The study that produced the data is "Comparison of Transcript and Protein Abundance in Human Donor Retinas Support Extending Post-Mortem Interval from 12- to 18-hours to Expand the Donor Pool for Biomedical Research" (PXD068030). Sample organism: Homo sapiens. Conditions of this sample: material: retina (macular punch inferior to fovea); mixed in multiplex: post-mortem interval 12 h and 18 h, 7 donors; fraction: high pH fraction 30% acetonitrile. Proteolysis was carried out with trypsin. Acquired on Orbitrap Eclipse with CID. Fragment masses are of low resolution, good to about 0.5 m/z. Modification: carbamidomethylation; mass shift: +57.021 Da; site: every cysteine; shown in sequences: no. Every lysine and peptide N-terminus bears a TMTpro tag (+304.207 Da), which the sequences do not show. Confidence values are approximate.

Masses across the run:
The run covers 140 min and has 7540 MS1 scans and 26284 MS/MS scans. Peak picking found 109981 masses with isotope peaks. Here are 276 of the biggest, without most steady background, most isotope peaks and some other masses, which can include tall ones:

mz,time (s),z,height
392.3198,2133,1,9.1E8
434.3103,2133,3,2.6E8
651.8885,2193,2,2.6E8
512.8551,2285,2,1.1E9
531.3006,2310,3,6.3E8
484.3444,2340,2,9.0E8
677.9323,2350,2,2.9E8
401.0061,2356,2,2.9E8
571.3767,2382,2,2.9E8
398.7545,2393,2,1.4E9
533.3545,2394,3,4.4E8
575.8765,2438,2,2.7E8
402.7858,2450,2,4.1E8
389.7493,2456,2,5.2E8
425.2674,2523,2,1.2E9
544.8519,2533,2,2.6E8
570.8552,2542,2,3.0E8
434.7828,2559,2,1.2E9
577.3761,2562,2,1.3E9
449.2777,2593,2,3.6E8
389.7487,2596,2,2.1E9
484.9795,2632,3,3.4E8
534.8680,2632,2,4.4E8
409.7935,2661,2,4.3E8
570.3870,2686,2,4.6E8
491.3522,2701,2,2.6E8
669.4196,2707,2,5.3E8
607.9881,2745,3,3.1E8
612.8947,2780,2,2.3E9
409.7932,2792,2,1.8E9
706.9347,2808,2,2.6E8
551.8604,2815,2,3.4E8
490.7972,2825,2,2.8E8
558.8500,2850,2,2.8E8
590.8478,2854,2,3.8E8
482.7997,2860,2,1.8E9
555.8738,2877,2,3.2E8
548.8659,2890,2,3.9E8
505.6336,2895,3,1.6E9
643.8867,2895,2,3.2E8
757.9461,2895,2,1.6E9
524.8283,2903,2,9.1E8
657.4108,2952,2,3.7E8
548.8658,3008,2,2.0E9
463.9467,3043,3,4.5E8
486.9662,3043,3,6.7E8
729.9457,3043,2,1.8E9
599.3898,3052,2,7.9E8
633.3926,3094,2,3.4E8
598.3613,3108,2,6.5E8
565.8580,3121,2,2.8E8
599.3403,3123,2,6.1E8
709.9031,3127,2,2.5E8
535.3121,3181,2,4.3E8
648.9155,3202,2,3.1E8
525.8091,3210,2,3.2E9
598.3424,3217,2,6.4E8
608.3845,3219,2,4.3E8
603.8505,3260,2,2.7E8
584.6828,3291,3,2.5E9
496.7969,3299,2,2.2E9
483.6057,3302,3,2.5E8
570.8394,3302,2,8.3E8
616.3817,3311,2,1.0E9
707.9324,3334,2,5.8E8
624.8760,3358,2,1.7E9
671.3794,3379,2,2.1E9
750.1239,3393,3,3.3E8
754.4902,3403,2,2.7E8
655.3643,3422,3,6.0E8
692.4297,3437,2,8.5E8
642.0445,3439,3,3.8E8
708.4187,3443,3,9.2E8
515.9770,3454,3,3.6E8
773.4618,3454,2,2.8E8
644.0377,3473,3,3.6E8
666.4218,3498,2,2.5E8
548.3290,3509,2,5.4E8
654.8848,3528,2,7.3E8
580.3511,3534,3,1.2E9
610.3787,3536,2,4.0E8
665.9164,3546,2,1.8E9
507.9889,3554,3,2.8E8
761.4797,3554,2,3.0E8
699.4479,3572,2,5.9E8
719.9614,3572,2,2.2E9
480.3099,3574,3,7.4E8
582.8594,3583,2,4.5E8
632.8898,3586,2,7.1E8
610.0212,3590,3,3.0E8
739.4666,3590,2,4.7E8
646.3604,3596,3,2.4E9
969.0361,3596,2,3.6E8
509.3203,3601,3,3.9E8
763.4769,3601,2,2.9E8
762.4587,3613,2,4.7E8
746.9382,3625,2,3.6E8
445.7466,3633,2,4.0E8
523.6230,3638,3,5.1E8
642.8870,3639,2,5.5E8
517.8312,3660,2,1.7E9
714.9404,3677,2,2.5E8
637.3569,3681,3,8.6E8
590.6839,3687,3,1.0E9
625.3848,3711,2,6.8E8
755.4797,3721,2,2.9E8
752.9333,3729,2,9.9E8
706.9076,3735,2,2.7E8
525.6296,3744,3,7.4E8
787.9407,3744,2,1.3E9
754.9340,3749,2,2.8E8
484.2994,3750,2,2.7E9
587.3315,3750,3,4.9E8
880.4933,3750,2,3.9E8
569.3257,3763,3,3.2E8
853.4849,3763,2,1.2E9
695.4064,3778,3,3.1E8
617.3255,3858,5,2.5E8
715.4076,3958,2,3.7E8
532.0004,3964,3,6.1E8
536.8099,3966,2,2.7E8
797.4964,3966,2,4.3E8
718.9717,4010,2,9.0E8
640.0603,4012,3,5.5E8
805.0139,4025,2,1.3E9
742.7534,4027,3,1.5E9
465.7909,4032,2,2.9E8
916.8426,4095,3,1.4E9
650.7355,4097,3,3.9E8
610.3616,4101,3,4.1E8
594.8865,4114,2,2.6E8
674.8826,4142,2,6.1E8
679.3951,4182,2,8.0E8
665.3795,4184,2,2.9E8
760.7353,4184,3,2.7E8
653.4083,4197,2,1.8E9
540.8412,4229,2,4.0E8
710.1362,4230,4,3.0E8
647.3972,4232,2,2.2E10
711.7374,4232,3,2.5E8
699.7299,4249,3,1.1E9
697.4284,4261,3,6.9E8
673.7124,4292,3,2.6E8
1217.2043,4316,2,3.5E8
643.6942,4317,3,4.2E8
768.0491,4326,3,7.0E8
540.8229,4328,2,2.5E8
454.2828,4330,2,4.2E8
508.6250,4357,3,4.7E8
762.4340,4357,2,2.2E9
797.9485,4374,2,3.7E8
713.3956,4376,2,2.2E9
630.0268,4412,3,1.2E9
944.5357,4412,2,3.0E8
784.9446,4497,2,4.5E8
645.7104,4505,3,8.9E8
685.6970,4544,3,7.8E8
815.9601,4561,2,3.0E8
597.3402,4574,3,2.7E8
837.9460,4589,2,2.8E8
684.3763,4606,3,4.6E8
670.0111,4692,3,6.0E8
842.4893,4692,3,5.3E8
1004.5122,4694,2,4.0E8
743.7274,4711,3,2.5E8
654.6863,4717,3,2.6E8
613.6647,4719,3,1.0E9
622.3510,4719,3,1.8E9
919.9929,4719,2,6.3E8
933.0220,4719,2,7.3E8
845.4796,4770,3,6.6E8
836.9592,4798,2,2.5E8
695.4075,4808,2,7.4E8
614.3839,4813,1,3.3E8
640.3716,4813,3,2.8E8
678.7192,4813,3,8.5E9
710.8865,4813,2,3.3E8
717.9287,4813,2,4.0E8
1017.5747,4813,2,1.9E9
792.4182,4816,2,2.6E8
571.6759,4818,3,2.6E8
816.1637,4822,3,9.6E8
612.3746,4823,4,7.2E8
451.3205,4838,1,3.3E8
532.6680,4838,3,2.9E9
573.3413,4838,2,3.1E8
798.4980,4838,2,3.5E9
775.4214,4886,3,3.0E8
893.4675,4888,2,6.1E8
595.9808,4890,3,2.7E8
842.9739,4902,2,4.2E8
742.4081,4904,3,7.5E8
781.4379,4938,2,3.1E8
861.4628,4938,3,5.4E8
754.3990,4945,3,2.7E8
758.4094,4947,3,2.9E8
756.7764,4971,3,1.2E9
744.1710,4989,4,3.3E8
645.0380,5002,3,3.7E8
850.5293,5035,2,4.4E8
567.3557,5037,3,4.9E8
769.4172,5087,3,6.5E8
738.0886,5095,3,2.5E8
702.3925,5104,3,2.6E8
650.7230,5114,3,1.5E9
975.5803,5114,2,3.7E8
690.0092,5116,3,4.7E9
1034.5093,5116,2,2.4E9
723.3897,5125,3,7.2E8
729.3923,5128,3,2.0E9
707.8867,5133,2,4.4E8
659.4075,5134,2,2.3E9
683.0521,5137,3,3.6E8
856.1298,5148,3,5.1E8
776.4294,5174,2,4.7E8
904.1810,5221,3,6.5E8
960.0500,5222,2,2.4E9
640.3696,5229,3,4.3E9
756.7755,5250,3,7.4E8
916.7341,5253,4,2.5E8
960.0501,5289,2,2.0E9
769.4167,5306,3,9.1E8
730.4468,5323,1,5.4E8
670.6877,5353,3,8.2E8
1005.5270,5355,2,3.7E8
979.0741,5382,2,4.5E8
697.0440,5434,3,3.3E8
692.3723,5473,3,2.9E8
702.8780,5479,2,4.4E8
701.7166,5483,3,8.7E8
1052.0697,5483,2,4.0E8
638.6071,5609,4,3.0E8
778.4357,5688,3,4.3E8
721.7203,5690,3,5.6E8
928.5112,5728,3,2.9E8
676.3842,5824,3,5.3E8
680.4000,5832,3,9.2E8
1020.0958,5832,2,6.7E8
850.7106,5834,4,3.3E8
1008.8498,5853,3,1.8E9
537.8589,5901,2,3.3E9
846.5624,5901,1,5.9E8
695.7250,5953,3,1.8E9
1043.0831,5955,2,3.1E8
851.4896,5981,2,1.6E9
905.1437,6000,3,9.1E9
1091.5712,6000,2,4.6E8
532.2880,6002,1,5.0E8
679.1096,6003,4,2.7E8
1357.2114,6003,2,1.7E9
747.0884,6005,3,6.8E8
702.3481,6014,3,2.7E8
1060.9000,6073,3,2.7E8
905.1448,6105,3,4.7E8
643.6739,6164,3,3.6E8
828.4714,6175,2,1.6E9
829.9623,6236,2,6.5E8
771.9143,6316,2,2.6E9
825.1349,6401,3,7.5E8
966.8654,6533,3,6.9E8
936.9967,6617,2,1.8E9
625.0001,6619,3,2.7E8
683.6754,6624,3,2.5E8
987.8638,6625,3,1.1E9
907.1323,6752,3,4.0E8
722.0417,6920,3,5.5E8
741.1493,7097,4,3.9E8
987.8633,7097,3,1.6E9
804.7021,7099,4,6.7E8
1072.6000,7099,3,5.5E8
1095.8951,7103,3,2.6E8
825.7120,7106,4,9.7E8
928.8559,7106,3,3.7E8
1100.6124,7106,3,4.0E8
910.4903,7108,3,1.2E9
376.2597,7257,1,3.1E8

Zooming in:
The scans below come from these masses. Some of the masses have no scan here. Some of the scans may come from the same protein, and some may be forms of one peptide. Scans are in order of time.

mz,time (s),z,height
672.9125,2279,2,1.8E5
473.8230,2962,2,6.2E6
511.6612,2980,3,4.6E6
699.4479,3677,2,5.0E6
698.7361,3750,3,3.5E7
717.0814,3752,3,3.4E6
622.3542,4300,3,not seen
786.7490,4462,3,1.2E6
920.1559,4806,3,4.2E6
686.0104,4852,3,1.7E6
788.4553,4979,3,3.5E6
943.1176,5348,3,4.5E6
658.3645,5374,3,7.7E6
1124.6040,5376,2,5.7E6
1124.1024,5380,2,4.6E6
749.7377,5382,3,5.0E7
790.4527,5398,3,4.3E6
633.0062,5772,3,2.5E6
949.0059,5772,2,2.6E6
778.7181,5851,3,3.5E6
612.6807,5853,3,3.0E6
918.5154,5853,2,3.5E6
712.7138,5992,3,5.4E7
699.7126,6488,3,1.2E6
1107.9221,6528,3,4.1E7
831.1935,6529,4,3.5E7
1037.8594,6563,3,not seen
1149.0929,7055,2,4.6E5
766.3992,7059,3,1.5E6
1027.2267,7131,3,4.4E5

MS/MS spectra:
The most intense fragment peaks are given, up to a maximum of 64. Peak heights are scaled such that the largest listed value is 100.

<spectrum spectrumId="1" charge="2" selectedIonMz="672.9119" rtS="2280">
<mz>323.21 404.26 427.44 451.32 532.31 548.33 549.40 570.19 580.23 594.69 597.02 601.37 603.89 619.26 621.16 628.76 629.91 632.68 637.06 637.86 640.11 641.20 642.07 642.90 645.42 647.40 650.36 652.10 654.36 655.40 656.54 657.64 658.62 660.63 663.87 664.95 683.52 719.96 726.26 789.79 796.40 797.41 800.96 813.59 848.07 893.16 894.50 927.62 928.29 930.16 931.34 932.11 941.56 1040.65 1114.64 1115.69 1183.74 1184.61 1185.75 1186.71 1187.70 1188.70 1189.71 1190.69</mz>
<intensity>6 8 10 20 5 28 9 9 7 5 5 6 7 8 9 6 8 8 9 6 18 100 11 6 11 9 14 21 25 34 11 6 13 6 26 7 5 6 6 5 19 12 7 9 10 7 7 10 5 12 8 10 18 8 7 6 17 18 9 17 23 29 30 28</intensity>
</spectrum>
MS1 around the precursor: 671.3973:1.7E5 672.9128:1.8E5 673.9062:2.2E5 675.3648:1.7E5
Fragment assignments:
  451.32 y1 +K
  650.36 y3 +QA
  813.59 y4 +Y
  941.56 y6 +GA
  404.26 b1 +V
  532.31 b3 +GA
  894.50 b6 +YQA
  796.40 y4-NH3
  663.87 p-H2O(2+)
  797.41 y4-NH3 isotope
Sequence: VGAYQAK, strong, 90%

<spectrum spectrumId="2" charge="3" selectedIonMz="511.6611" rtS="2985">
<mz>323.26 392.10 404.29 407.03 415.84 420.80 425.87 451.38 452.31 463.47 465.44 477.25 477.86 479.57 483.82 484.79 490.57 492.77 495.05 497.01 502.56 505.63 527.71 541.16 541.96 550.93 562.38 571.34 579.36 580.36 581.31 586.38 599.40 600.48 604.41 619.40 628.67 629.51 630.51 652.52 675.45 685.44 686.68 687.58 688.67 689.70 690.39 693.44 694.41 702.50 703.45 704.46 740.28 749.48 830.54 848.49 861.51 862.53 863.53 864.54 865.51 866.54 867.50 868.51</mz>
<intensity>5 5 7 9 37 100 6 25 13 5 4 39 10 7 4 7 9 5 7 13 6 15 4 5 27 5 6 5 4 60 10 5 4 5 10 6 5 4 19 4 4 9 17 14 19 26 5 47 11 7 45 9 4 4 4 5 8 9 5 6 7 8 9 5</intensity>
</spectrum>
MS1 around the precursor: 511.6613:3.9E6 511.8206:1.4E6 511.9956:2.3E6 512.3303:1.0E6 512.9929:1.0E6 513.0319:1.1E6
Fragment assignments:
  451.38 y1 +K
  580.36 y2 +E
  693.44 y3 +L
  830.54 y4 +H
  415.84 y4(2+)
  465.44 y5(2+) +V
  404.29 b1 +V
  604.41 b3 +VT
  703.45 b4 +V
  420.80 b5(2+) +H
  477.25 b6(2+) +L
  541.96 b7(2+) +E
  562.38 y2-H2O
  586.38 b3-H2O
  685.44 b4-H2O
  505.63 p-H2O(3+)
  581.31 y2 isotope
  694.41 y3 isotope
  704.46 b4 isotope
Sequence: VVTVHLEK, very strong, 99%

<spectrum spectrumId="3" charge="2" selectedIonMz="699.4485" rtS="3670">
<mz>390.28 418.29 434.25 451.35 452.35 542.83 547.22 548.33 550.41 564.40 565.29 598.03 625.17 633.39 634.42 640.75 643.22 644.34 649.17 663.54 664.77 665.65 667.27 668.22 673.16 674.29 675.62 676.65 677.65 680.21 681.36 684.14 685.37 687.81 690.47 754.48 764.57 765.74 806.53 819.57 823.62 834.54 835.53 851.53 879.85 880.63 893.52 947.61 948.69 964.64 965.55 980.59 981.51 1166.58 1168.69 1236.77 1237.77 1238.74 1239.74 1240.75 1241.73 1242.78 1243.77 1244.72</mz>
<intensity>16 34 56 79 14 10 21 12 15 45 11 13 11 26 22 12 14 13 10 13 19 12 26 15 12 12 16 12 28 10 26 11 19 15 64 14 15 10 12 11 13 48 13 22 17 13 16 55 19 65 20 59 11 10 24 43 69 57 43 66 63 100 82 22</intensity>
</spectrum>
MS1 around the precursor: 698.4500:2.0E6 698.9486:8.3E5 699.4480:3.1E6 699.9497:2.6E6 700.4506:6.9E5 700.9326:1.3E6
Fragment assignments:
  451.35 y1 +K
  564.40 y2 +L
  677.65 y3 +I
  764.57 y4 +S
  851.53 y5 +S
  964.64 y6 +I
  434.25 b1 +E
  547.22 b2 +I
  634.42 b3 +S
  834.54 b5 +SI
  947.61 b6 +L
  806.53 a5
  690.47 p-H2O(2+)
  452.35 y1 isotope
  565.29 y2 isotope
  835.53 b5 isotope
  948.69 b6 isotope
  965.55 y6 isotope
Sequence: EISSILK, weak, 40%; else ELSSLIK, weak, 40%; else ELSSIIK, very weak, 5%; else ELSSILK, very weak, 5%
Leucine and isoleucine cannot be told apart here.

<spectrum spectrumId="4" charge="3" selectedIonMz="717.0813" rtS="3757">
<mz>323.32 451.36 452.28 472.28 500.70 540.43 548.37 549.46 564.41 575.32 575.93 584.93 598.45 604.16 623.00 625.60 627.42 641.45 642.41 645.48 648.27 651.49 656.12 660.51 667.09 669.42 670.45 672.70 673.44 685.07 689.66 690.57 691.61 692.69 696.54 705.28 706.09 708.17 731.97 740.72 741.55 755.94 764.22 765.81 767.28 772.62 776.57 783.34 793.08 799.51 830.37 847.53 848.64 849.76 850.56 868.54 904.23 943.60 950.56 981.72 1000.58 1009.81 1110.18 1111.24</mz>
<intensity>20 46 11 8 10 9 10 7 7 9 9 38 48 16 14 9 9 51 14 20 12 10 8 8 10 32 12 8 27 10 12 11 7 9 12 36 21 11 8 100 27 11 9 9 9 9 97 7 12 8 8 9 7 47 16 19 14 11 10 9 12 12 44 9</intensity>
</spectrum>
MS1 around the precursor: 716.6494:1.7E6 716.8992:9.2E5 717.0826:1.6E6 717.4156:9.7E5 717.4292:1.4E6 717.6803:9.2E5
Fragment assignments:
  451.36 y1 +K
  598.45 y2 +F
  669.42 y3 +A
  868.54 y5 +QA
  981.72 y6 +L
  575.32 y8(2+) +PA
  604.16 y9(2+) +G
  660.51 y10(2+) +L
  830.37 b5
  943.60 b6 +L
  472.28 b6(2+)
  1000.58 b7 +G
  584.93 b9(2+) +PA
  641.45 b10(2+) +L
  705.28 b11(2+) +Q
  776.57 b13(2+) +AA
  651.49 y3-H2O
  540.43 b8-H2O(2+)
  731.97 b12-H2O(2+)
  740.72 b12(2+) or y4
  849.76 b14(2+) or y14-H2O(2+)
  452.28 y1 isotope
  670.45 y3 isotope
Sequence: ETHSALGPALQAAFK, very strong, 99%

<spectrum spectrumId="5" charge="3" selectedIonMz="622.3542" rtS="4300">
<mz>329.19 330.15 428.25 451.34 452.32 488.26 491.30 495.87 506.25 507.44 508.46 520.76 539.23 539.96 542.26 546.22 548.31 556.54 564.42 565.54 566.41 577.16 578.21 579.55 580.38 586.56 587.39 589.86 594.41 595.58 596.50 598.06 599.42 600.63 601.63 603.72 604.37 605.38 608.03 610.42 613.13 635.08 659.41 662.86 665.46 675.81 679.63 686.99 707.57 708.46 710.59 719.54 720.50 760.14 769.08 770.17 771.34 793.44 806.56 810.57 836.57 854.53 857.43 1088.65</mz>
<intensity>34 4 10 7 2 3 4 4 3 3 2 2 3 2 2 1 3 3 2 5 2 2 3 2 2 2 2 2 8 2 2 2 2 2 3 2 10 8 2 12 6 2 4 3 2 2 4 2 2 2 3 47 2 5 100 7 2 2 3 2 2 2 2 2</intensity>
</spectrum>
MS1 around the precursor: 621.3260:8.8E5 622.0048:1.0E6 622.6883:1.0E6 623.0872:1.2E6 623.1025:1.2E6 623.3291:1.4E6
Fragment assignments:
  329.19 y3 +PGR
  428.25 y4 +V
  659.41 b3 +QLI
  806.56 b4 +F
  548.31 b7(2+) +TTS
  662.86 b9(2+) +DN
  719.54 b10(2+) +L
  769.08 b11(2+) +V
Sequence: QLIFTTSDNLVPGR, very strong, 99%

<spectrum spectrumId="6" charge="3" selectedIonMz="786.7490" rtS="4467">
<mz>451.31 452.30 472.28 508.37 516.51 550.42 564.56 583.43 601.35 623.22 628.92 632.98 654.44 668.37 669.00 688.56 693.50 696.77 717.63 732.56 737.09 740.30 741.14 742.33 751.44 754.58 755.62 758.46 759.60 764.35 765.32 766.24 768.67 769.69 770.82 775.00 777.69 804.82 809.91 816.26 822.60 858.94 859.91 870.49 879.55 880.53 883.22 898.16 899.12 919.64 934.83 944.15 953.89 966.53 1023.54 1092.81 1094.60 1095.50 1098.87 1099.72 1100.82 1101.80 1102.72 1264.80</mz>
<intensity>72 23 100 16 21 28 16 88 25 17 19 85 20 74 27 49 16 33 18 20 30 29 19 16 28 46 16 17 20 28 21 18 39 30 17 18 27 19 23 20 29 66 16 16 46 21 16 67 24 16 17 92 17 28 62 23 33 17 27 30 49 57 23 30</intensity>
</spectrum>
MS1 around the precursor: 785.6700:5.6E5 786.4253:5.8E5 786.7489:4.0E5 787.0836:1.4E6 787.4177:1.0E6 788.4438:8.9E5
Fragment assignments:
  472.28 y4
  601.35 y5 +E
  764.35 y6 +Y
  1023.54 y9 +GSD
  822.60 b5
  668.37 b11(2+)
  944.15 b16(2+)
  1092.81 b19(2+) +PVT
  632.98 y12(2+) or b10(2+)
  696.77 y13(2+) or b12(2+)
  879.55 y7 or b15(2+)
  966.53 y8 or b7
  1094.60 y10 or b8
  1264.80 b10 or y12
Sequence: VASLFSGQAVAGSDYEPVTR, very strong, 99%

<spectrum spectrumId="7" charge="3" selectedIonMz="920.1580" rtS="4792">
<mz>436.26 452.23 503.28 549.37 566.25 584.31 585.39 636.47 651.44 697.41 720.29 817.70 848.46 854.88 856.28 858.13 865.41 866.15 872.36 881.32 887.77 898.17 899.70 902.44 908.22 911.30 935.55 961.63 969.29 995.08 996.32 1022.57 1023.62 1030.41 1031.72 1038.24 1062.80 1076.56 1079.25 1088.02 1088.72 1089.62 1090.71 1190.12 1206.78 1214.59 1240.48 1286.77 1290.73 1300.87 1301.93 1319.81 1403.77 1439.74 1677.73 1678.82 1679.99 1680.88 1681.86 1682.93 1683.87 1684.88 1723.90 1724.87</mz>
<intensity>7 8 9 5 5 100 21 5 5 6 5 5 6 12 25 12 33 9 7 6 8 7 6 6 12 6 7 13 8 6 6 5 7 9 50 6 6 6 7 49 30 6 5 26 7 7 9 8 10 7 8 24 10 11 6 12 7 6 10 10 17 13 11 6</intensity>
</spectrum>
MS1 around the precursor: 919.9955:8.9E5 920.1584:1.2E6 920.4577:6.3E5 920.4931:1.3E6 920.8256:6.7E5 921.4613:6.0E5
Fragment assignments:
  584.31 y6
  697.41 y7 +L
  636.47 y12(2+)
  1439.74 y14 +PA
  720.29 y14(2+)
  899.70 y18(2+)
  452.23 b1 +F
  549.37 b2 +P
  848.46 b5 +EGL
  961.63 b6 +I
  1062.80 b7 +T
  1206.78 b9 +GS
  1319.81 b10 +L
  996.32 b16(2+)
  1031.72 b17(2+) +A
  1088.02 b18(2+) +L
  566.25 y6-H2O
  1678.82 y17-H2O
  1022.57 b17-H2O(2+)
  1079.25 b18-H2O(2+)
  585.39 y6 isotope
  1679.99 y17-H2O isotope
Sequence: FPEGLITGSLPASCQQALPPGSAR, strong, 90%

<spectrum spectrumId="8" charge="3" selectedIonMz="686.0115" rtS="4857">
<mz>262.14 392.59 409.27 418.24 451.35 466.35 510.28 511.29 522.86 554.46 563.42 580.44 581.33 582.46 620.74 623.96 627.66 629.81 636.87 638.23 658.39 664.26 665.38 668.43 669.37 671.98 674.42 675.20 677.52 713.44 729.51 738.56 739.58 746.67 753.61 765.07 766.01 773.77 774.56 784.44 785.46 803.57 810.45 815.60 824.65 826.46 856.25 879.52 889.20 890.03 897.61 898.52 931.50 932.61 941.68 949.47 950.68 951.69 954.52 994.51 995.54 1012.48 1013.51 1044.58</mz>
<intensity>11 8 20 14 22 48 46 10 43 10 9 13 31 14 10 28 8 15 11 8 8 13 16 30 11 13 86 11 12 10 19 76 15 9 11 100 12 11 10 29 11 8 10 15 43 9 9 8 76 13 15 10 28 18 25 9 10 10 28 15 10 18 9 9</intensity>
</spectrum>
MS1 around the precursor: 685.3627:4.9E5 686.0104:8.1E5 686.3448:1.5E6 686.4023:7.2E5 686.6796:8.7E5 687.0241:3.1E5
Fragment assignments:
  262.14 y2 +SR
  409.27 y3 +F
  510.28 y4 +T
  581.33 y5 +A
  810.45 y7 +QT
  1012.48 y9 +DS
  563.42 y10(2+) +L
  636.87 y11(2+) +F
  713.44 b3 +NYM
  784.44 b4 +A
  931.50 b5 +F
  466.35 b5(2+)
  1044.58 b6 +L
  522.86 b6(2+)
  580.44 b7(2+) +D
  623.96 b8(2+) +S
  738.56 b10(2+) +QT
  824.65 b12(2+) +AT
  941.68 b14(2+) +FS
  665.38 y6-NH3
  879.52 y8-H2O
  627.66 y11-H2O(2+)
  765.07 b11-H2O(2+)
  815.60 b12-H2O(2+)
  889.20 b13-H2O(2+)
  511.29 y4 isotope
  582.46 y5 isotope
  785.46 b4 isotope
  932.61 b5 isotope
  1013.51 y9 isotope
Sequence: NYMAFLDSQTATFSR, very strong, 99%

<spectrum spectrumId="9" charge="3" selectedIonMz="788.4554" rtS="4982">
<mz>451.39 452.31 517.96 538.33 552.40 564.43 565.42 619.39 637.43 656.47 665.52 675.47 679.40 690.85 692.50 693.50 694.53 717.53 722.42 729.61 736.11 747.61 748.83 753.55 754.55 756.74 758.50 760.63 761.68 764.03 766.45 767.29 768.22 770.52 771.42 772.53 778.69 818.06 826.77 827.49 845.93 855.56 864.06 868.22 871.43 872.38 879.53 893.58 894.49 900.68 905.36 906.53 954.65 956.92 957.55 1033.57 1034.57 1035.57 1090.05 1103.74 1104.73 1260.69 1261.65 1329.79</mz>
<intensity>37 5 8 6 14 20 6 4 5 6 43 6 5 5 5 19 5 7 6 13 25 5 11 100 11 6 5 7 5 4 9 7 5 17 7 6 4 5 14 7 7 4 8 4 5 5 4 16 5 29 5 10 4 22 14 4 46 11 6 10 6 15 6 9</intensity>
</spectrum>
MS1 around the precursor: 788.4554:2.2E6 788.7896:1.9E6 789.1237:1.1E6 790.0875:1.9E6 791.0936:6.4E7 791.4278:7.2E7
Fragment assignments:
  451.39 y1 +K
  564.43 y2 +L
  693.50 y3 +E
  893.58 y5 +SL
  1103.74 y7 +PI
  552.40 y7(2+)
  1329.79 y9 +PE
  665.52 y9(2+)
  729.61 y10(2+) +Q
  906.53 b5
  1034.57 b6 +Q
  517.96 b6(2+)
  1260.69 b8 +PE
  679.40 b9(2+) +P
  736.11 b10(2+) +I
  900.68 b13(2+) +SLE
  956.92 b14(2+) +L
  675.47 y3-H2O
  770.52 b11-H2O(2+)
  637.43 a3
  452.31 y1 isotope
  565.42 y2 isotope
  694.53 y3 isotope
  894.49 y5 isotope
  1035.57 b6 isotope
  1104.73 y7 isotope
  1261.65 b8 isotope
Sequence: SWSLQQPEPISLELK, very strong, 99%

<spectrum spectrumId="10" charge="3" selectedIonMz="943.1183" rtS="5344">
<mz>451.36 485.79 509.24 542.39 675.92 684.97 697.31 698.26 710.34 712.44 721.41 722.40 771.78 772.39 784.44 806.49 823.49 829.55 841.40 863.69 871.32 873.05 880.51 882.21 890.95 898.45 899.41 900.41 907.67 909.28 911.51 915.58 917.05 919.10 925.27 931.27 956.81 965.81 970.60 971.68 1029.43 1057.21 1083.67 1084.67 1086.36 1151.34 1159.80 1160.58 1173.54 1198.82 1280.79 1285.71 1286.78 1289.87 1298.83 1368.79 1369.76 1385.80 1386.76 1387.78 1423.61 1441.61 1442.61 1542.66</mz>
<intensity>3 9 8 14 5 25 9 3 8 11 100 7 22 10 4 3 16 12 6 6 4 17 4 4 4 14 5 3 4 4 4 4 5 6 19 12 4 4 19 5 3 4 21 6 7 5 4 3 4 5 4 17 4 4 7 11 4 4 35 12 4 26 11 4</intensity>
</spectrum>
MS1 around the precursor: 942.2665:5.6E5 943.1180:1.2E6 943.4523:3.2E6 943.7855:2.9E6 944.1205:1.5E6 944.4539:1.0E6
Fragment assignments:
  509.24 y5
  697.31 y7 +GM
  784.44 y8 +S
  841.40 y9 +G
  898.45 y10 +G
  1029.43 y11 +M
  1086.36 y12 +G
  1173.54 y13 +S
  1441.61 y17
  721.41 y17(2+)
  1542.66 y18 +T
  771.78 y18(2+)
  873.05 y20(2+) +N[Deamidated]S
  710.34 b3 +YIE
  823.49 b4 +L
  970.60 b5 +F
  485.79 b5(2+)
  1083.67 b6 +L
  542.39 b6(2+)
  1198.82 b7 +N[Deamidated]
  1285.71 b8 +S
  1386.76 b9 +T
  1298.83 b24(2+)
  1423.61 y17-H2O
  712.44 y17-H2O(2+)
  1368.79 b9-H2O
  890.95 b15-H2O(2+)
  698.26 y7 isotope
  899.41 y10 isotope
  971.68 b5 isotope
  1084.67 b6 isotope
  1286.78 b8 isotope
  1387.78 b9 isotope
  1442.61 y17 isotope
Sequence: YIELFLN[Deamidated]STPGGGSGMGGSGMGGYGR, very strong, 98%

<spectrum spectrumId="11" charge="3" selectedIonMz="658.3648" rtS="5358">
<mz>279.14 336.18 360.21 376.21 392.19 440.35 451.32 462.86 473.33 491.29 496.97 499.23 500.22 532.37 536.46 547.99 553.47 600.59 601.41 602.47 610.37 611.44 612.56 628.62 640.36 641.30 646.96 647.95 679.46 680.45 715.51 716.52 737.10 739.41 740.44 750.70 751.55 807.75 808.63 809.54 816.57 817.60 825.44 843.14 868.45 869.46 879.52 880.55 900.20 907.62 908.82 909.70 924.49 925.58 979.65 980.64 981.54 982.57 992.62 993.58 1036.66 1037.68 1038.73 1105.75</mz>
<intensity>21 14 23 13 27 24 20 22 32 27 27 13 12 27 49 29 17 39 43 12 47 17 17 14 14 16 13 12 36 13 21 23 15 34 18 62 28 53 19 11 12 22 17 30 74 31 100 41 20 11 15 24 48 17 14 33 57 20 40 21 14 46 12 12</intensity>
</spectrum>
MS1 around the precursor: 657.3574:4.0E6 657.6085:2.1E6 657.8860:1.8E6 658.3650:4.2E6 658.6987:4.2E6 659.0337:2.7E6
Fragment assignments:
  360.21 y3 +ANR
  473.33 y4 +L
  610.37 y5 +H
  739.41 y6 +E
  868.45 y7 +E
  981.54 y8 +I
  491.29 y8(2+)
  547.99 y9(2+) +I
  532.37 b2 +NL
  679.46 b3 +F
  879.52 b5 +AE
  992.62 b6 +I
  1105.75 b7 +I
  553.47 b7(2+)
  807.75 b11(2+)
  843.14 b12(2+) +A
  900.20 b13(2+) +N
  611.44 y5 isotope
  680.45 b3 isotope
  740.44 y6 isotope
  869.46 y7 isotope
  880.55 b5 isotope
  982.57 y8 isotope
  993.58 b6 isotope
Sequence: NLFAEIIEEHLANR, very strong, 99%

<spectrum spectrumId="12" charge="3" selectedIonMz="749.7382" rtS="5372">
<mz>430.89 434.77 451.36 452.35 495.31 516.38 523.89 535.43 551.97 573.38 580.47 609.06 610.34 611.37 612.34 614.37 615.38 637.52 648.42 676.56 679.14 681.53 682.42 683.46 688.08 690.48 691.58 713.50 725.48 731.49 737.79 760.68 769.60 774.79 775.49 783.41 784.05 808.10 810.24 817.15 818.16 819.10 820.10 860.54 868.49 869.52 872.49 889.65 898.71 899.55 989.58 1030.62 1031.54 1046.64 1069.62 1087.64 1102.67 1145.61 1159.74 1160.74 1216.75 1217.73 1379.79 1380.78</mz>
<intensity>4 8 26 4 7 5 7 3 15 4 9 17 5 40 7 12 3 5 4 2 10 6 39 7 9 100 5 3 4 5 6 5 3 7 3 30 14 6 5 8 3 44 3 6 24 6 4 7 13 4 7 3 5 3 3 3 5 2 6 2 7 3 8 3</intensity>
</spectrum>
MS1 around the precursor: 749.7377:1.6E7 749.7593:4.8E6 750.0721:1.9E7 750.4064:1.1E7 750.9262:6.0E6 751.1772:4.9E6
Fragment assignments:
  451.36 y1 +K
  611.37 y2 +C
  682.42 y3 +A
  868.49 y4 +W
  434.77 y4(2+)
  1031.54 y5 +Y
  1145.61 y6 +N
  573.38 y6(2+)
  731.49 b4
  860.54 b5 +E
  989.58 b6 +E
  495.31 b6(2+)
  1102.67 b7 +L
  551.97 b7(2+)
  1216.75 b8 +N
  609.06 b8(2+)
  1379.79 b9 +Y
  690.48 b9(2+)
  783.41 b10(2+) +W
  819.10 b11(2+) +A
  898.71 b12(2+) +C
  614.37 b3-H2O
  713.50 b4-H2O
  452.35 y1 isotope
  612.34 y2 isotope
  615.38 b3-H2O isotope
  683.46 y3 isotope
  869.52 y4 isotope
  1217.73 b8 isotope
  1380.78 b9 isotope
Sequence: LVDVEELNYWACK, very strong, 99%

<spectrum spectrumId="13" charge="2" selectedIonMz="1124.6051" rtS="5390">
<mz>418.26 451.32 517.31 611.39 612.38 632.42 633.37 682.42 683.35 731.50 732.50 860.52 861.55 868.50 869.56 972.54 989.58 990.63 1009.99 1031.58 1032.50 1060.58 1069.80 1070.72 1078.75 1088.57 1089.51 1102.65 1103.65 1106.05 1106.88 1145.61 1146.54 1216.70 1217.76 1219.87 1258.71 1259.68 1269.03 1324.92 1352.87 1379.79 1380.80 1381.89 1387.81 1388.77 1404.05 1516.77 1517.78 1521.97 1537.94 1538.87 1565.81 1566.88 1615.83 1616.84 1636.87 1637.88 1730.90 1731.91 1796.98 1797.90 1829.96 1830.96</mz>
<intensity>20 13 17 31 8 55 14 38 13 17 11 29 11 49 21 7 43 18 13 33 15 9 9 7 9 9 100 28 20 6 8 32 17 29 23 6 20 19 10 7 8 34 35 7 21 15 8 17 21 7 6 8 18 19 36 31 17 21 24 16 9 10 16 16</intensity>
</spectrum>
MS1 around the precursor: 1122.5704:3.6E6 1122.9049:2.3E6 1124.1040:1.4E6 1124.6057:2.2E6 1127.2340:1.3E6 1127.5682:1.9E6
Fragment assignments:
  451.32 y1 +K
  611.39 y2 +C
  682.42 y3 +A
  868.50 y4 +W
  1031.58 y5 +Y
  1145.61 y6 +N
  1258.71 y7 +L
  1387.81 y8 +E
  1516.77 y9 +E
  1615.83 y10 +V
  1730.90 y11 +D
  1829.96 y12 +V
  418.26 b1 +L
  517.31 b2 +V
  632.42 b3 +D
  731.50 b4 +V
  860.52 b5 +E
  989.58 b6 +E
  1102.65 b7 +L
  1216.70 b8 +N
  1379.79 b9 +Y
  1565.81 b10 +W
  1636.87 b11 +A
  1796.98 b12 +C
  972.54 b6-NH3
  1537.94 a10
  612.38 y2 isotope
  633.37 b3 isotope
  683.35 y3 isotope
  732.50 b4 isotope
  861.55 b5 isotope
  869.56 y4 isotope
  990.63 b6 isotope
  1032.50 y5 isotope
  1103.65 b7 isotope
  1146.54 y6 isotope
  1217.76 b8 isotope
  1259.68 y7 isotope
  1380.80 b9 isotope
  1388.77 y8 isotope
  1566.88 b10 isotope
  1616.84 y10 isotope
  1637.88 b11 isotope
  1731.91 y11 isotope
  1797.90 b12 isotope
  1830.96 y12 isotope
Sequence: LVDVEELNYWACK selected as M+1, very strong, 99%

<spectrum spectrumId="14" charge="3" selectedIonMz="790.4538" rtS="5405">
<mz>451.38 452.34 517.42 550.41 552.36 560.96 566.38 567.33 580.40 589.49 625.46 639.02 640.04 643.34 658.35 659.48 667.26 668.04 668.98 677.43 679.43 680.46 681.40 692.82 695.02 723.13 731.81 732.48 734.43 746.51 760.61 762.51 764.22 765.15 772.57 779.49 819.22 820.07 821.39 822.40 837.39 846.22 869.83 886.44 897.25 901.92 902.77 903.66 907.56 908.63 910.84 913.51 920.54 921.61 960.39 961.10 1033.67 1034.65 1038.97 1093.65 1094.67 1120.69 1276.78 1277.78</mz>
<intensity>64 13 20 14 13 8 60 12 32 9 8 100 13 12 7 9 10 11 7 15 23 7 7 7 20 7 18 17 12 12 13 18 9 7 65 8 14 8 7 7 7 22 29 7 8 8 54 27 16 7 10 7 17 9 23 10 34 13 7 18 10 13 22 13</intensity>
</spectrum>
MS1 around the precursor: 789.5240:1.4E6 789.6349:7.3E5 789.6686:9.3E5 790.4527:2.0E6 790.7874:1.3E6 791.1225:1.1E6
Fragment assignments:
  451.38 y1 +K
  566.38 y2 +D
  679.43 y3 +L
  907.56 y5 +LD
  1093.65 y7 +GE
  625.46 y9(2+) +GV
  734.43 b4
  821.39 b5 +S
  920.54 b6 +V
  1033.67 b7 +I
  1120.69 b8 +S
  560.96 b8(2+)
  589.49 b9(2+) +G
  1276.78 b10 +V
  639.02 b10(2+)
  846.22 b14(2+)
  902.77 b15(2+) +L
  960.39 b16(2+) +D
  580.40 b9-H2O(2+)
  658.35 b11-H2O(2+)
  723.13 b12-H2O(2+)
  779.49 b13-H2O(2+)
  452.34 y1 isotope
  567.33 y2 isotope
  680.46 y3 isotope
  908.63 y5 isotope
  921.61 b6 isotope
  1034.65 b7 isotope
  1094.67 y7 isotope
  1277.78 b10 isotope
Sequence: STLQSVISGVGELDLDK, very strong, 99%

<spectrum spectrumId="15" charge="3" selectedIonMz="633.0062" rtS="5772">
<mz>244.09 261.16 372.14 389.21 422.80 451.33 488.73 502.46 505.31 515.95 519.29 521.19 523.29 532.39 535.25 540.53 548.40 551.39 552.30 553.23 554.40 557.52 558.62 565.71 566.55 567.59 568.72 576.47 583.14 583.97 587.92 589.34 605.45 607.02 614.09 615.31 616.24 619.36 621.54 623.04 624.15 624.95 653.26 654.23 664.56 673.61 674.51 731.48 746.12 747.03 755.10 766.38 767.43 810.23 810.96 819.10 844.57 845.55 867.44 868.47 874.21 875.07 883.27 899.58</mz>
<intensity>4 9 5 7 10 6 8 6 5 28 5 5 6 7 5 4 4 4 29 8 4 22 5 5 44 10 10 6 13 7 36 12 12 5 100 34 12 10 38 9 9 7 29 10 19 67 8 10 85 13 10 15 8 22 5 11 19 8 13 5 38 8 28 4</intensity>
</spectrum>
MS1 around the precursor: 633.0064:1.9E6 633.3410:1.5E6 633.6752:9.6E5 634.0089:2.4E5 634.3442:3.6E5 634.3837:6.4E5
Fragment assignments:
  261.16 y2 +QN
  389.21 y3 +Q
  552.30 y4 +Y
  653.26 y5 +T
  766.38 y6 +L
  867.44 y7 +T
  505.31 b2 +SL
  731.48 b4 +PE
  844.57 b5 +I
  515.95 b6(2+) +W
  566.55 b7(2+) +T
  623.04 b8(2+) +L
  673.61 b9(2+) +T
  755.10 b10(2+) +Y
  819.10 b11(2+) +Q
  883.27 b12(2+) +Q
  244.09 y2-NH3
  372.14 y3-NH3
  535.25 y4-NH3
  557.52 b7-H2O(2+)
  614.09 b8-H2O(2+)
  664.56 b9-H2O(2+)
  746.12 b10-H2O(2+)
  874.21 b12-H2O(2+)
  553.23 y4 isotope
  654.23 y5 isotope
  767.43 y6 isotope
  845.55 b5 isotope
  868.47 y7 isotope
Sequence: SLPEIWTLTYQQN, strong, 90%

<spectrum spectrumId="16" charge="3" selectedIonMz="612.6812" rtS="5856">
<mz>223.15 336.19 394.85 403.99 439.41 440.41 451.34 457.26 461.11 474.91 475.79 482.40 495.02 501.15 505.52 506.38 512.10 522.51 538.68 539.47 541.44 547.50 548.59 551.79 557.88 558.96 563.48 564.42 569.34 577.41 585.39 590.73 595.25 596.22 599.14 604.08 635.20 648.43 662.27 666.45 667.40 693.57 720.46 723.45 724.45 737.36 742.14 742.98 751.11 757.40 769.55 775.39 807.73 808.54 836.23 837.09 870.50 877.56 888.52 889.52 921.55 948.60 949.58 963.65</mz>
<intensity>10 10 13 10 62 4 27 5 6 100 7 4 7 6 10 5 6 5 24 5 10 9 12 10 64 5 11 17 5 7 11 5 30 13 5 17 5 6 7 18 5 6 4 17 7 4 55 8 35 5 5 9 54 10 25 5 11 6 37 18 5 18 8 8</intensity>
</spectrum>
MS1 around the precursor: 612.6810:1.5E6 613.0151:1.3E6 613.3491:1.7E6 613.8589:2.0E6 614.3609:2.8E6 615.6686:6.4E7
Fragment assignments:
  223.15 y2 +GF
  336.19 y3 +L
  720.46 y7
  888.52 y9 +PA
  648.43 b3 +MIV
  403.99 b5(2+) +TG
  877.56 b6 +A
  439.41 b6(2+)
  948.60 b7 +A
  474.91 b7(2+)
  751.11 b13(2+)
  807.73 b14(2+) +L
  836.23 b15(2+) +G
  742.14 b13-H2O(2+)
  889.52 y9 isotope
  949.58 b7 isotope
Sequence: MIVTGAAPASPTVLGF, strong, 90%

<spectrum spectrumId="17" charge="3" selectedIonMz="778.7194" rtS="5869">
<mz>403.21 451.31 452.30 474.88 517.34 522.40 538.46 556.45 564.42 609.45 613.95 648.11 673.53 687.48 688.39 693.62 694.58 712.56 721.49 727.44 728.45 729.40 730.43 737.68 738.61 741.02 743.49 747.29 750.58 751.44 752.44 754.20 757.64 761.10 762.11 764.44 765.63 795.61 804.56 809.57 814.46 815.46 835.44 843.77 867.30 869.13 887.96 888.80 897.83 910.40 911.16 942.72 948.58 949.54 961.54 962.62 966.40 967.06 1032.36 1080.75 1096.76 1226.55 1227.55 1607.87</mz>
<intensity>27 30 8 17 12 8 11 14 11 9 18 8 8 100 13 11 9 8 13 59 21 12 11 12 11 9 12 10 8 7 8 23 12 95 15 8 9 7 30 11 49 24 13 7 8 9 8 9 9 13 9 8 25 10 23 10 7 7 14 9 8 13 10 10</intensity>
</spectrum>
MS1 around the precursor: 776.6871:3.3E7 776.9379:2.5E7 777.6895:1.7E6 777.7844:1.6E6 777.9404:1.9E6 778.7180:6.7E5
Fragment assignments:
  403.21 y3 +PMR
  517.34 y4 +N
  727.44 y6 +PL
  814.46 y7 +S
  961.54 y8 +F
  750.58 y12(2+)
  835.44 b5
  948.58 b6 +I
  556.45 b7(2+) +Y
  1226.55 b8 +N[Deamidated]
  613.95 b8(2+)
  687.48 b9(2+) +F
  761.10 b10(2+) +F
  1607.87 b11 +S
  804.56 b11(2+)
  966.40 b14(2+) +PLN
  1080.75 b16(2+) +PM
  795.61 b11-H2O(2+)
  728.45 y6 isotope
  815.46 y7 isotope
  949.54 b6 isotope
  962.62 y8 isotope
  1227.55 b8 isotope
Sequence: ATENDIYN[Deamidated]FFSPLNPMR, strong, 90%; else ATEN[Deamidated]DIYNFFSPLNPMR, very weak, 5%
The site of the modification is ambiguous.

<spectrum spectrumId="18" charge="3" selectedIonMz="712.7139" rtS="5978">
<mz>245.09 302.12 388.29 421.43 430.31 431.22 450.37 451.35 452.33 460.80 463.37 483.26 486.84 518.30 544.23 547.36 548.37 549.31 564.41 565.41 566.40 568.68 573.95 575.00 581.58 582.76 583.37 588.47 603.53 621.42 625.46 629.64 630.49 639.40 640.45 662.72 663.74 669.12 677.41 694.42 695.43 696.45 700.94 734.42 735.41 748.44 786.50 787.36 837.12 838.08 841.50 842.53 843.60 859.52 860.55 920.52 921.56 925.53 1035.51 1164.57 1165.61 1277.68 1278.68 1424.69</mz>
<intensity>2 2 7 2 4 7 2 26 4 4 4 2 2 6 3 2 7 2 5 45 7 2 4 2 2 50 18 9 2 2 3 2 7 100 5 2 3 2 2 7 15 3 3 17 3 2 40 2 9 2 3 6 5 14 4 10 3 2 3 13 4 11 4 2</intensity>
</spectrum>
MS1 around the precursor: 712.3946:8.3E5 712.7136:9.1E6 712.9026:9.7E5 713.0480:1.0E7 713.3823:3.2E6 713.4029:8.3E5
Fragment assignments:
  451.35 y1 +K
  565.41 y2 +N
  859.52 y4 +FF
  430.31 y4(2+)
  734.42 b4
  920.52 b5 +W
  1035.51 b6 +D
  518.30 b6(2+)
  1164.57 b7 +E
  582.76 b7(2+)
  1277.68 b8 +L
  639.40 b8(2+)
  1424.69 b9 +F
  786.50 b10(2+) +F
  547.36 y2-H2O
  548.37 y2-NH3
  694.42 y3-H2O
  695.43 y3-NH3
  841.50 y4-H2O
  842.53 y4-NH3
  573.95 b7-H2O(2+)
  630.49 b8-H2O(2+)
  452.33 y1 isotope
  549.31 y2-NH3 isotope
  566.40 y2 isotope
  696.45 y3-NH3 isotope
  735.41 b4 isotope
  860.55 y4 isotope
  921.56 b5 isotope
  1165.61 b7 isotope
  1278.68 b8 isotope
Sequence: NDSIWDELFFNK, very strong, 99%

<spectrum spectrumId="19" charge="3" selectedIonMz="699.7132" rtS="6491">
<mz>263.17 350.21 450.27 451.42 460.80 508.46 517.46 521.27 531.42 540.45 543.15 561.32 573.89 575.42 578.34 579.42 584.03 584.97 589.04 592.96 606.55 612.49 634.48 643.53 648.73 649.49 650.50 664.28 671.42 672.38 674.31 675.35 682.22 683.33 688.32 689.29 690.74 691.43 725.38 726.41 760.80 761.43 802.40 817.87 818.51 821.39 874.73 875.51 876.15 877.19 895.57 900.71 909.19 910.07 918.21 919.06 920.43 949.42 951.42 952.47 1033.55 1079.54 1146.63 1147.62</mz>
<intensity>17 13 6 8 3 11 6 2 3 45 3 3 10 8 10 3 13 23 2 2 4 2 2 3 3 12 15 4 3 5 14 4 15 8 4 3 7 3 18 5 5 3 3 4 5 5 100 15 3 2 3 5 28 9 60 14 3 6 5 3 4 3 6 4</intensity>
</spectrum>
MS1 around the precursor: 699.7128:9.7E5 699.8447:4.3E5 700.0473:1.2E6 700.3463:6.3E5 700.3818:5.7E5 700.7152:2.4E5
Fragment assignments:
  263.17 y2 +PF
  350.21 y3 +S
  951.42 y8
  920.43 b7
  1033.55 b8 +L
  517.46 b8(2+)
  1146.63 b9 +L
  573.89 b9(2+)
  874.73 b14(2+)
  918.21 b15(2+) +S
  672.38 y6-H2O
  508.46 b8-H2O(2+)
  909.19 b15-H2O(2+)
  952.47 y8 isotope
  1147.62 b9 isotope
Sequence: VGASEATLLNM[Oxidation]LNISPF, strong, 90%

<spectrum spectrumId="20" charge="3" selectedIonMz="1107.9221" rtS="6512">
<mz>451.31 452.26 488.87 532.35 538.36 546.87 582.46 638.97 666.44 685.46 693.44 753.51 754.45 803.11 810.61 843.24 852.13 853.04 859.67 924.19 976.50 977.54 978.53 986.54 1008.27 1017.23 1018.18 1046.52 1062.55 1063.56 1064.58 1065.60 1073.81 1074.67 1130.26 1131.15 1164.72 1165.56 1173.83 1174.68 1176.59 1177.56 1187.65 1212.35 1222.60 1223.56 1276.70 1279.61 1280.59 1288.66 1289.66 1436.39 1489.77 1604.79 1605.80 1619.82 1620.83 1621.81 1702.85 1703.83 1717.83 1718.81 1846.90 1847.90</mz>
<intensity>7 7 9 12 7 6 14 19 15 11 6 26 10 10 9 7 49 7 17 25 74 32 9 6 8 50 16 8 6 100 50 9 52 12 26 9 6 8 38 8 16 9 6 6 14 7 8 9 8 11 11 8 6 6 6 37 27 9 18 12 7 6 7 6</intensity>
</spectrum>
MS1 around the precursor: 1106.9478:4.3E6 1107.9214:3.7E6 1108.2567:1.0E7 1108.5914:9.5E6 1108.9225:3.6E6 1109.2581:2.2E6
Fragment assignments:
  451.31 y1 +K
  693.44 y3 +NQ
  976.50 y6 +PAD
  488.87 y6(2+)
  1063.56 y7 +S
  532.35 y7(2+)
  1176.59 y8 +I
  666.44 b3 +FTL
  753.51 b4 +S
  1222.60 b8
  1279.61 b9 +G
  1489.77 b11 +PL
  1846.90 b14 +DIE
  924.19 b14(2+)
  1017.23 b15(2+) +W
  1073.81 b16(2+) +L
  1130.26 b17(2+) +I
  1173.83 b18(2+) +S
  1436.39 b23(2+)
  1046.52 y7-NH3
  1164.72 b18-H2O(2+)
  803.11 b12(2+) or y11(2+)
  859.67 y12(2+) or b13(2+)
  754.45 b4 isotope
  977.54 y6 isotope
  1064.58 y7 isotope
  1177.56 y8 isotope
  1223.56 b8 isotope
  1280.59 b9 isotope
  1847.90 b14 isotope
Sequence: FTLSPEDQGPLDIEWLISPADNQK, very strong, 99%

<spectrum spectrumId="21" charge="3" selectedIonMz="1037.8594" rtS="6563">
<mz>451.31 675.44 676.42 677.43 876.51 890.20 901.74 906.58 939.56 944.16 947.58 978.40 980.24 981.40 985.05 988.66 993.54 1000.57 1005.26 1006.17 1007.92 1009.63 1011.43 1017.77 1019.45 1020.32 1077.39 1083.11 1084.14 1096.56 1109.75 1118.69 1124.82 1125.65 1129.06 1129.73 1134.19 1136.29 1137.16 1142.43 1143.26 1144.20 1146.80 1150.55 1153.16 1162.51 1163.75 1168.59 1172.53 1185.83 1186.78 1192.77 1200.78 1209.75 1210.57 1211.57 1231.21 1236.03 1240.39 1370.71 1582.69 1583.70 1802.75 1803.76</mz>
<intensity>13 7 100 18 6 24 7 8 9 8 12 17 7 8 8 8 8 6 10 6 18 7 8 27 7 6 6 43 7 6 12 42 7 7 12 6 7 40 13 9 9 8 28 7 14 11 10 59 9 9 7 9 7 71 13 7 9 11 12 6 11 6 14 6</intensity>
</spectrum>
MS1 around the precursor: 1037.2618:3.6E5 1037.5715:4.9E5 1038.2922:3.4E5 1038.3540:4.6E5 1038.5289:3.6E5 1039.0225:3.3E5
Fragment assignments:
  451.31 y1 +K
  676.42 y3 +PQ
  876.51 y5 +SI
  947.58 y6 +A
  993.54 y15(2+)
  1370.71 b9
  1582.69 b11 +VL
  1802.75 b13 +GY
  1009.63 b15(2+) +TN
  1083.11 b16(2+) +F
  1118.69 b17(2+) +A
  1162.51 b18(2+) +S
  1000.57 b15-H2O(2+)
  1109.75 b17-H2O(2+)
  1153.16 b18-H2O(2+)
  1209.75 b19-H2O(2+)
  677.43 y3 isotope
  1583.70 b11 isotope
  1803.76 b13 isotope
Sequence: GCDNN[Deamidated]FIEDVLGYTNFASIPQK, weak, 40%; else GCDN[Deamidated]NFIEDVLGYTNFASIPQK, very weak, 35%; else GCDNNFIEDVLGYTN[Deamidated]FASIPQK, very weak, 5%
The site of the modification is ambiguous.

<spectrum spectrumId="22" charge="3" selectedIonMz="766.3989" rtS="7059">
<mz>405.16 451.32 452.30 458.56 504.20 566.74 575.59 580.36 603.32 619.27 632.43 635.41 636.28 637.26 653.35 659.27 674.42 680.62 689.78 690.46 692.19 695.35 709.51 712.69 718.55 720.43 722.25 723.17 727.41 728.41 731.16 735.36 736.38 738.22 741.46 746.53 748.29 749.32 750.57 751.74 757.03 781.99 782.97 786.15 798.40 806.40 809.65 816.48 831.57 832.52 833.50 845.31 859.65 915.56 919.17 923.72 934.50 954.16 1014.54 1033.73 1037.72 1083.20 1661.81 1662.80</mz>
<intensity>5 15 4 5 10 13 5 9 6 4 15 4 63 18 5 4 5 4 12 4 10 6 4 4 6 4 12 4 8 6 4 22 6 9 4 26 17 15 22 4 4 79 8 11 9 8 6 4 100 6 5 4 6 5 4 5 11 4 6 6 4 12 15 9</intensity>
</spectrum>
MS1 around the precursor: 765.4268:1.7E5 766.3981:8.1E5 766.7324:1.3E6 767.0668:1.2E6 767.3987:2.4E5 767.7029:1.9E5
Fragment assignments:
  636.28 y5
  735.36 y6 +V
  806.40 y7 +A
  720.43 b3 +WTQ
  934.50 b5 +TL
  632.43 b8(2+) +SEL
  689.78 b9(2+) +D
  746.53 b10(2+) +L
  781.99 b11(2+) +A
  1661.81 b12 +V
  831.57 b12(2+)
  1033.73 b15(2+) +PFC
  1083.20 b16(2+) +V
  619.27 y5-NH3
  637.26 y5 isotope
  736.38 y6 isotope
  1662.80 b12 isotope
Sequence: WTQTLSELDLAVPFCVN, strong, 90%

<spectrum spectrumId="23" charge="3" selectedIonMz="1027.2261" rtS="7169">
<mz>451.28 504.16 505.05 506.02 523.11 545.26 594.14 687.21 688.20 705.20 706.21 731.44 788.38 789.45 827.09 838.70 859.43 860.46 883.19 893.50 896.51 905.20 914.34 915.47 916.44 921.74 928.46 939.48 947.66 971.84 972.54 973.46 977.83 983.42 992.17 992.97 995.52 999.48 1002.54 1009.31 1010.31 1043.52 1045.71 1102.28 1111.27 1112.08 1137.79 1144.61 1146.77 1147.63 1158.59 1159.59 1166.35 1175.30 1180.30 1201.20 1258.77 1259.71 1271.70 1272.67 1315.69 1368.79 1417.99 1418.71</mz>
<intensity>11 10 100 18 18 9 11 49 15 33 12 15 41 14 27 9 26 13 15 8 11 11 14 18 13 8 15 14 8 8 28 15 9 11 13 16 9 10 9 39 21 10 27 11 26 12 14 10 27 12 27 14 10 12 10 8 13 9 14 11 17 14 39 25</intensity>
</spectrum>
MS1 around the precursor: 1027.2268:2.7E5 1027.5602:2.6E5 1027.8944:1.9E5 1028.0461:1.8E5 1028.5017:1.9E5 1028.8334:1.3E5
Fragment assignments:
  545.26 y5
  731.44 y7 +SV
  788.38 y8 +G
  859.43 y9 +A
  972.54 y10 +I
  1043.52 y11 +A
  1144.61 y12 +T
  1258.77 y14 +GG
  1315.69 y15 +G
  905.20 y20(2+)
  915.47 b6
  1002.54 b7 +S
  1158.59 b9 +GV
  1271.70 b10 +L
  883.19 b15(2+)
  1111.27 b21(2+)
  1146.77 b22(2+) +A
  1175.30 b23(2+) +G
  1417.99 b28(2+)
  1045.71 b20-H2O(2+)
  1102.28 b21-H2O(2+)
  1137.79 b22-H2O(2+)
  789.45 y8 isotope
  860.46 y9 isotope
  916.44 b6 isotope
  973.46 y10 isotope
  1159.59 b9 isotope
  1259.71 y14 isotope
  1272.67 b10 isotope
Sequence: GVLLDISGVLYDSGAGGGTAIAGSVEAVAR, very strong, 99%

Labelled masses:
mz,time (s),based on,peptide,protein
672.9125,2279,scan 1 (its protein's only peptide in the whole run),VGAYQAK,NOP9 (rests on one peptide)
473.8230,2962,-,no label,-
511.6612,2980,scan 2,VVTVHLEK,NUDC
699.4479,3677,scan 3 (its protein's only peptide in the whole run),EISSILK (I or L uncertain),CEP170B (or a close relative) (rests on one peptide)
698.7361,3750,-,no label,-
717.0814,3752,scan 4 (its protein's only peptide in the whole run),ETHSALGPALQAAFK,SEC24B (rests on one peptide)
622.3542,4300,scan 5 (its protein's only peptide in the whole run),QLIFTTSDNLVPGR,NR2C2 (rests on one peptide)
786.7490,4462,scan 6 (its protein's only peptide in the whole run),VASLFSGQAVAGSDYEPVTR,ADGRV1 (rests on one peptide)
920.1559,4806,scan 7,FPEGLITGSLPASCQQALPPGSAR,CEP41
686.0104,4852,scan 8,NYMAFLDSQTATFSR,ELP1
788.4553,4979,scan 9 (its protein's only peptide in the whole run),SWSLQQPEPISLELK,TRIM68 (rests on one peptide)
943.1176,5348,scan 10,YIELFLN[Deamidated]STPGGGSGMGGSGMGGYGR,HNRNPH3
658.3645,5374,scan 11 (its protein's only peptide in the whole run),NLFAEIIEEHLANR,HPF1 (rests on one peptide)
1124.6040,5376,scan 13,LVDVEELNYWACK selected as M+1,ACSL6
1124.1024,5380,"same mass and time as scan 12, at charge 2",LVDVEELNYWACK,ACSL6
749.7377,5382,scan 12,LVDVEELNYWACK,ACSL6
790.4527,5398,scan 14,STLQSVISGVGELDLDK,CEP41
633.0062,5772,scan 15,SLPEIWTLTYQQN,ELP1
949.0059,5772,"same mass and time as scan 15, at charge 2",SLPEIWTLTYQQN,ELP1
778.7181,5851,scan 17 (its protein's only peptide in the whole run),ATENDIYN[Deamidated]FFSPLNPMR (site uncertain),HNRNPH2 (rests on one peptide)
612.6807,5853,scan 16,MIVTGAAPASPTVLGF,ACSL6
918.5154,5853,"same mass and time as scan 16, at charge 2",MIVTGAAPASPTVLGF,ACSL6
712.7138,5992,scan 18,NDSIWDELFFNK,ACSL6
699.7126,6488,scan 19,VGASEATLLNM[Oxidation]LNISPF,RPLP0 (or a close relative)
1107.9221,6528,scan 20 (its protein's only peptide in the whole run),FTLSPEDQGPLDIEWLISPADNQK,CXADR (rests on one peptide)
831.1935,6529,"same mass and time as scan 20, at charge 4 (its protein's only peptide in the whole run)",FTLSPEDQGPLDIEWLISPADNQK,CXADR (rests on one peptide)
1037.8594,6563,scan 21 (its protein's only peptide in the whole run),GCDNN[Deamidated]FIEDVLGYTNFASIPQK (site uncertain),SEC24B (rests on one peptide)
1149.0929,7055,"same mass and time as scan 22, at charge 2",WTQTLSELDLAVPFCVN,NUDC
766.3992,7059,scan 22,WTQTLSELDLAVPFCVN,NUDC
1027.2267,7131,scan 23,GVLLDISGVLYDSGAGGGTAIAGSVEAVAR,LHPP

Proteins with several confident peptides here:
- Scans 2 and 22: 2 peptides of Nuclear migration protein nudC (NUDC, Q9Y266). These scans cover residues 174-190 and 240-247 of its 331 residues.
- Scans 4 and 21: 2 peptides of Protein transport protein Sec24B (SEC24B, O95487). These scans cover residues 785-799 and 1174-1195 of its 1268 residues.
- Scans 7 and 14: 2 peptides of Centrosomal protein of 41 kDa (CEP41, Q9BYV8). These scans cover residues 137-153 and 261-284 of its 373 residues.
- Scans 8 and 15: 2 peptides of Elongator complex protein 1 (ELP1, O95163). These scans cover residues 1119-1133 and 1269-1281 of its 1332 residues.
- Scans 12, 13, 16 and 18: 3 peptides of Long-chain-fatty-acid--CoA ligase 6 (ACSL6, Q9UKU0). These scans cover residues 408-419, 430-445 and 491-503 of its 697 residues.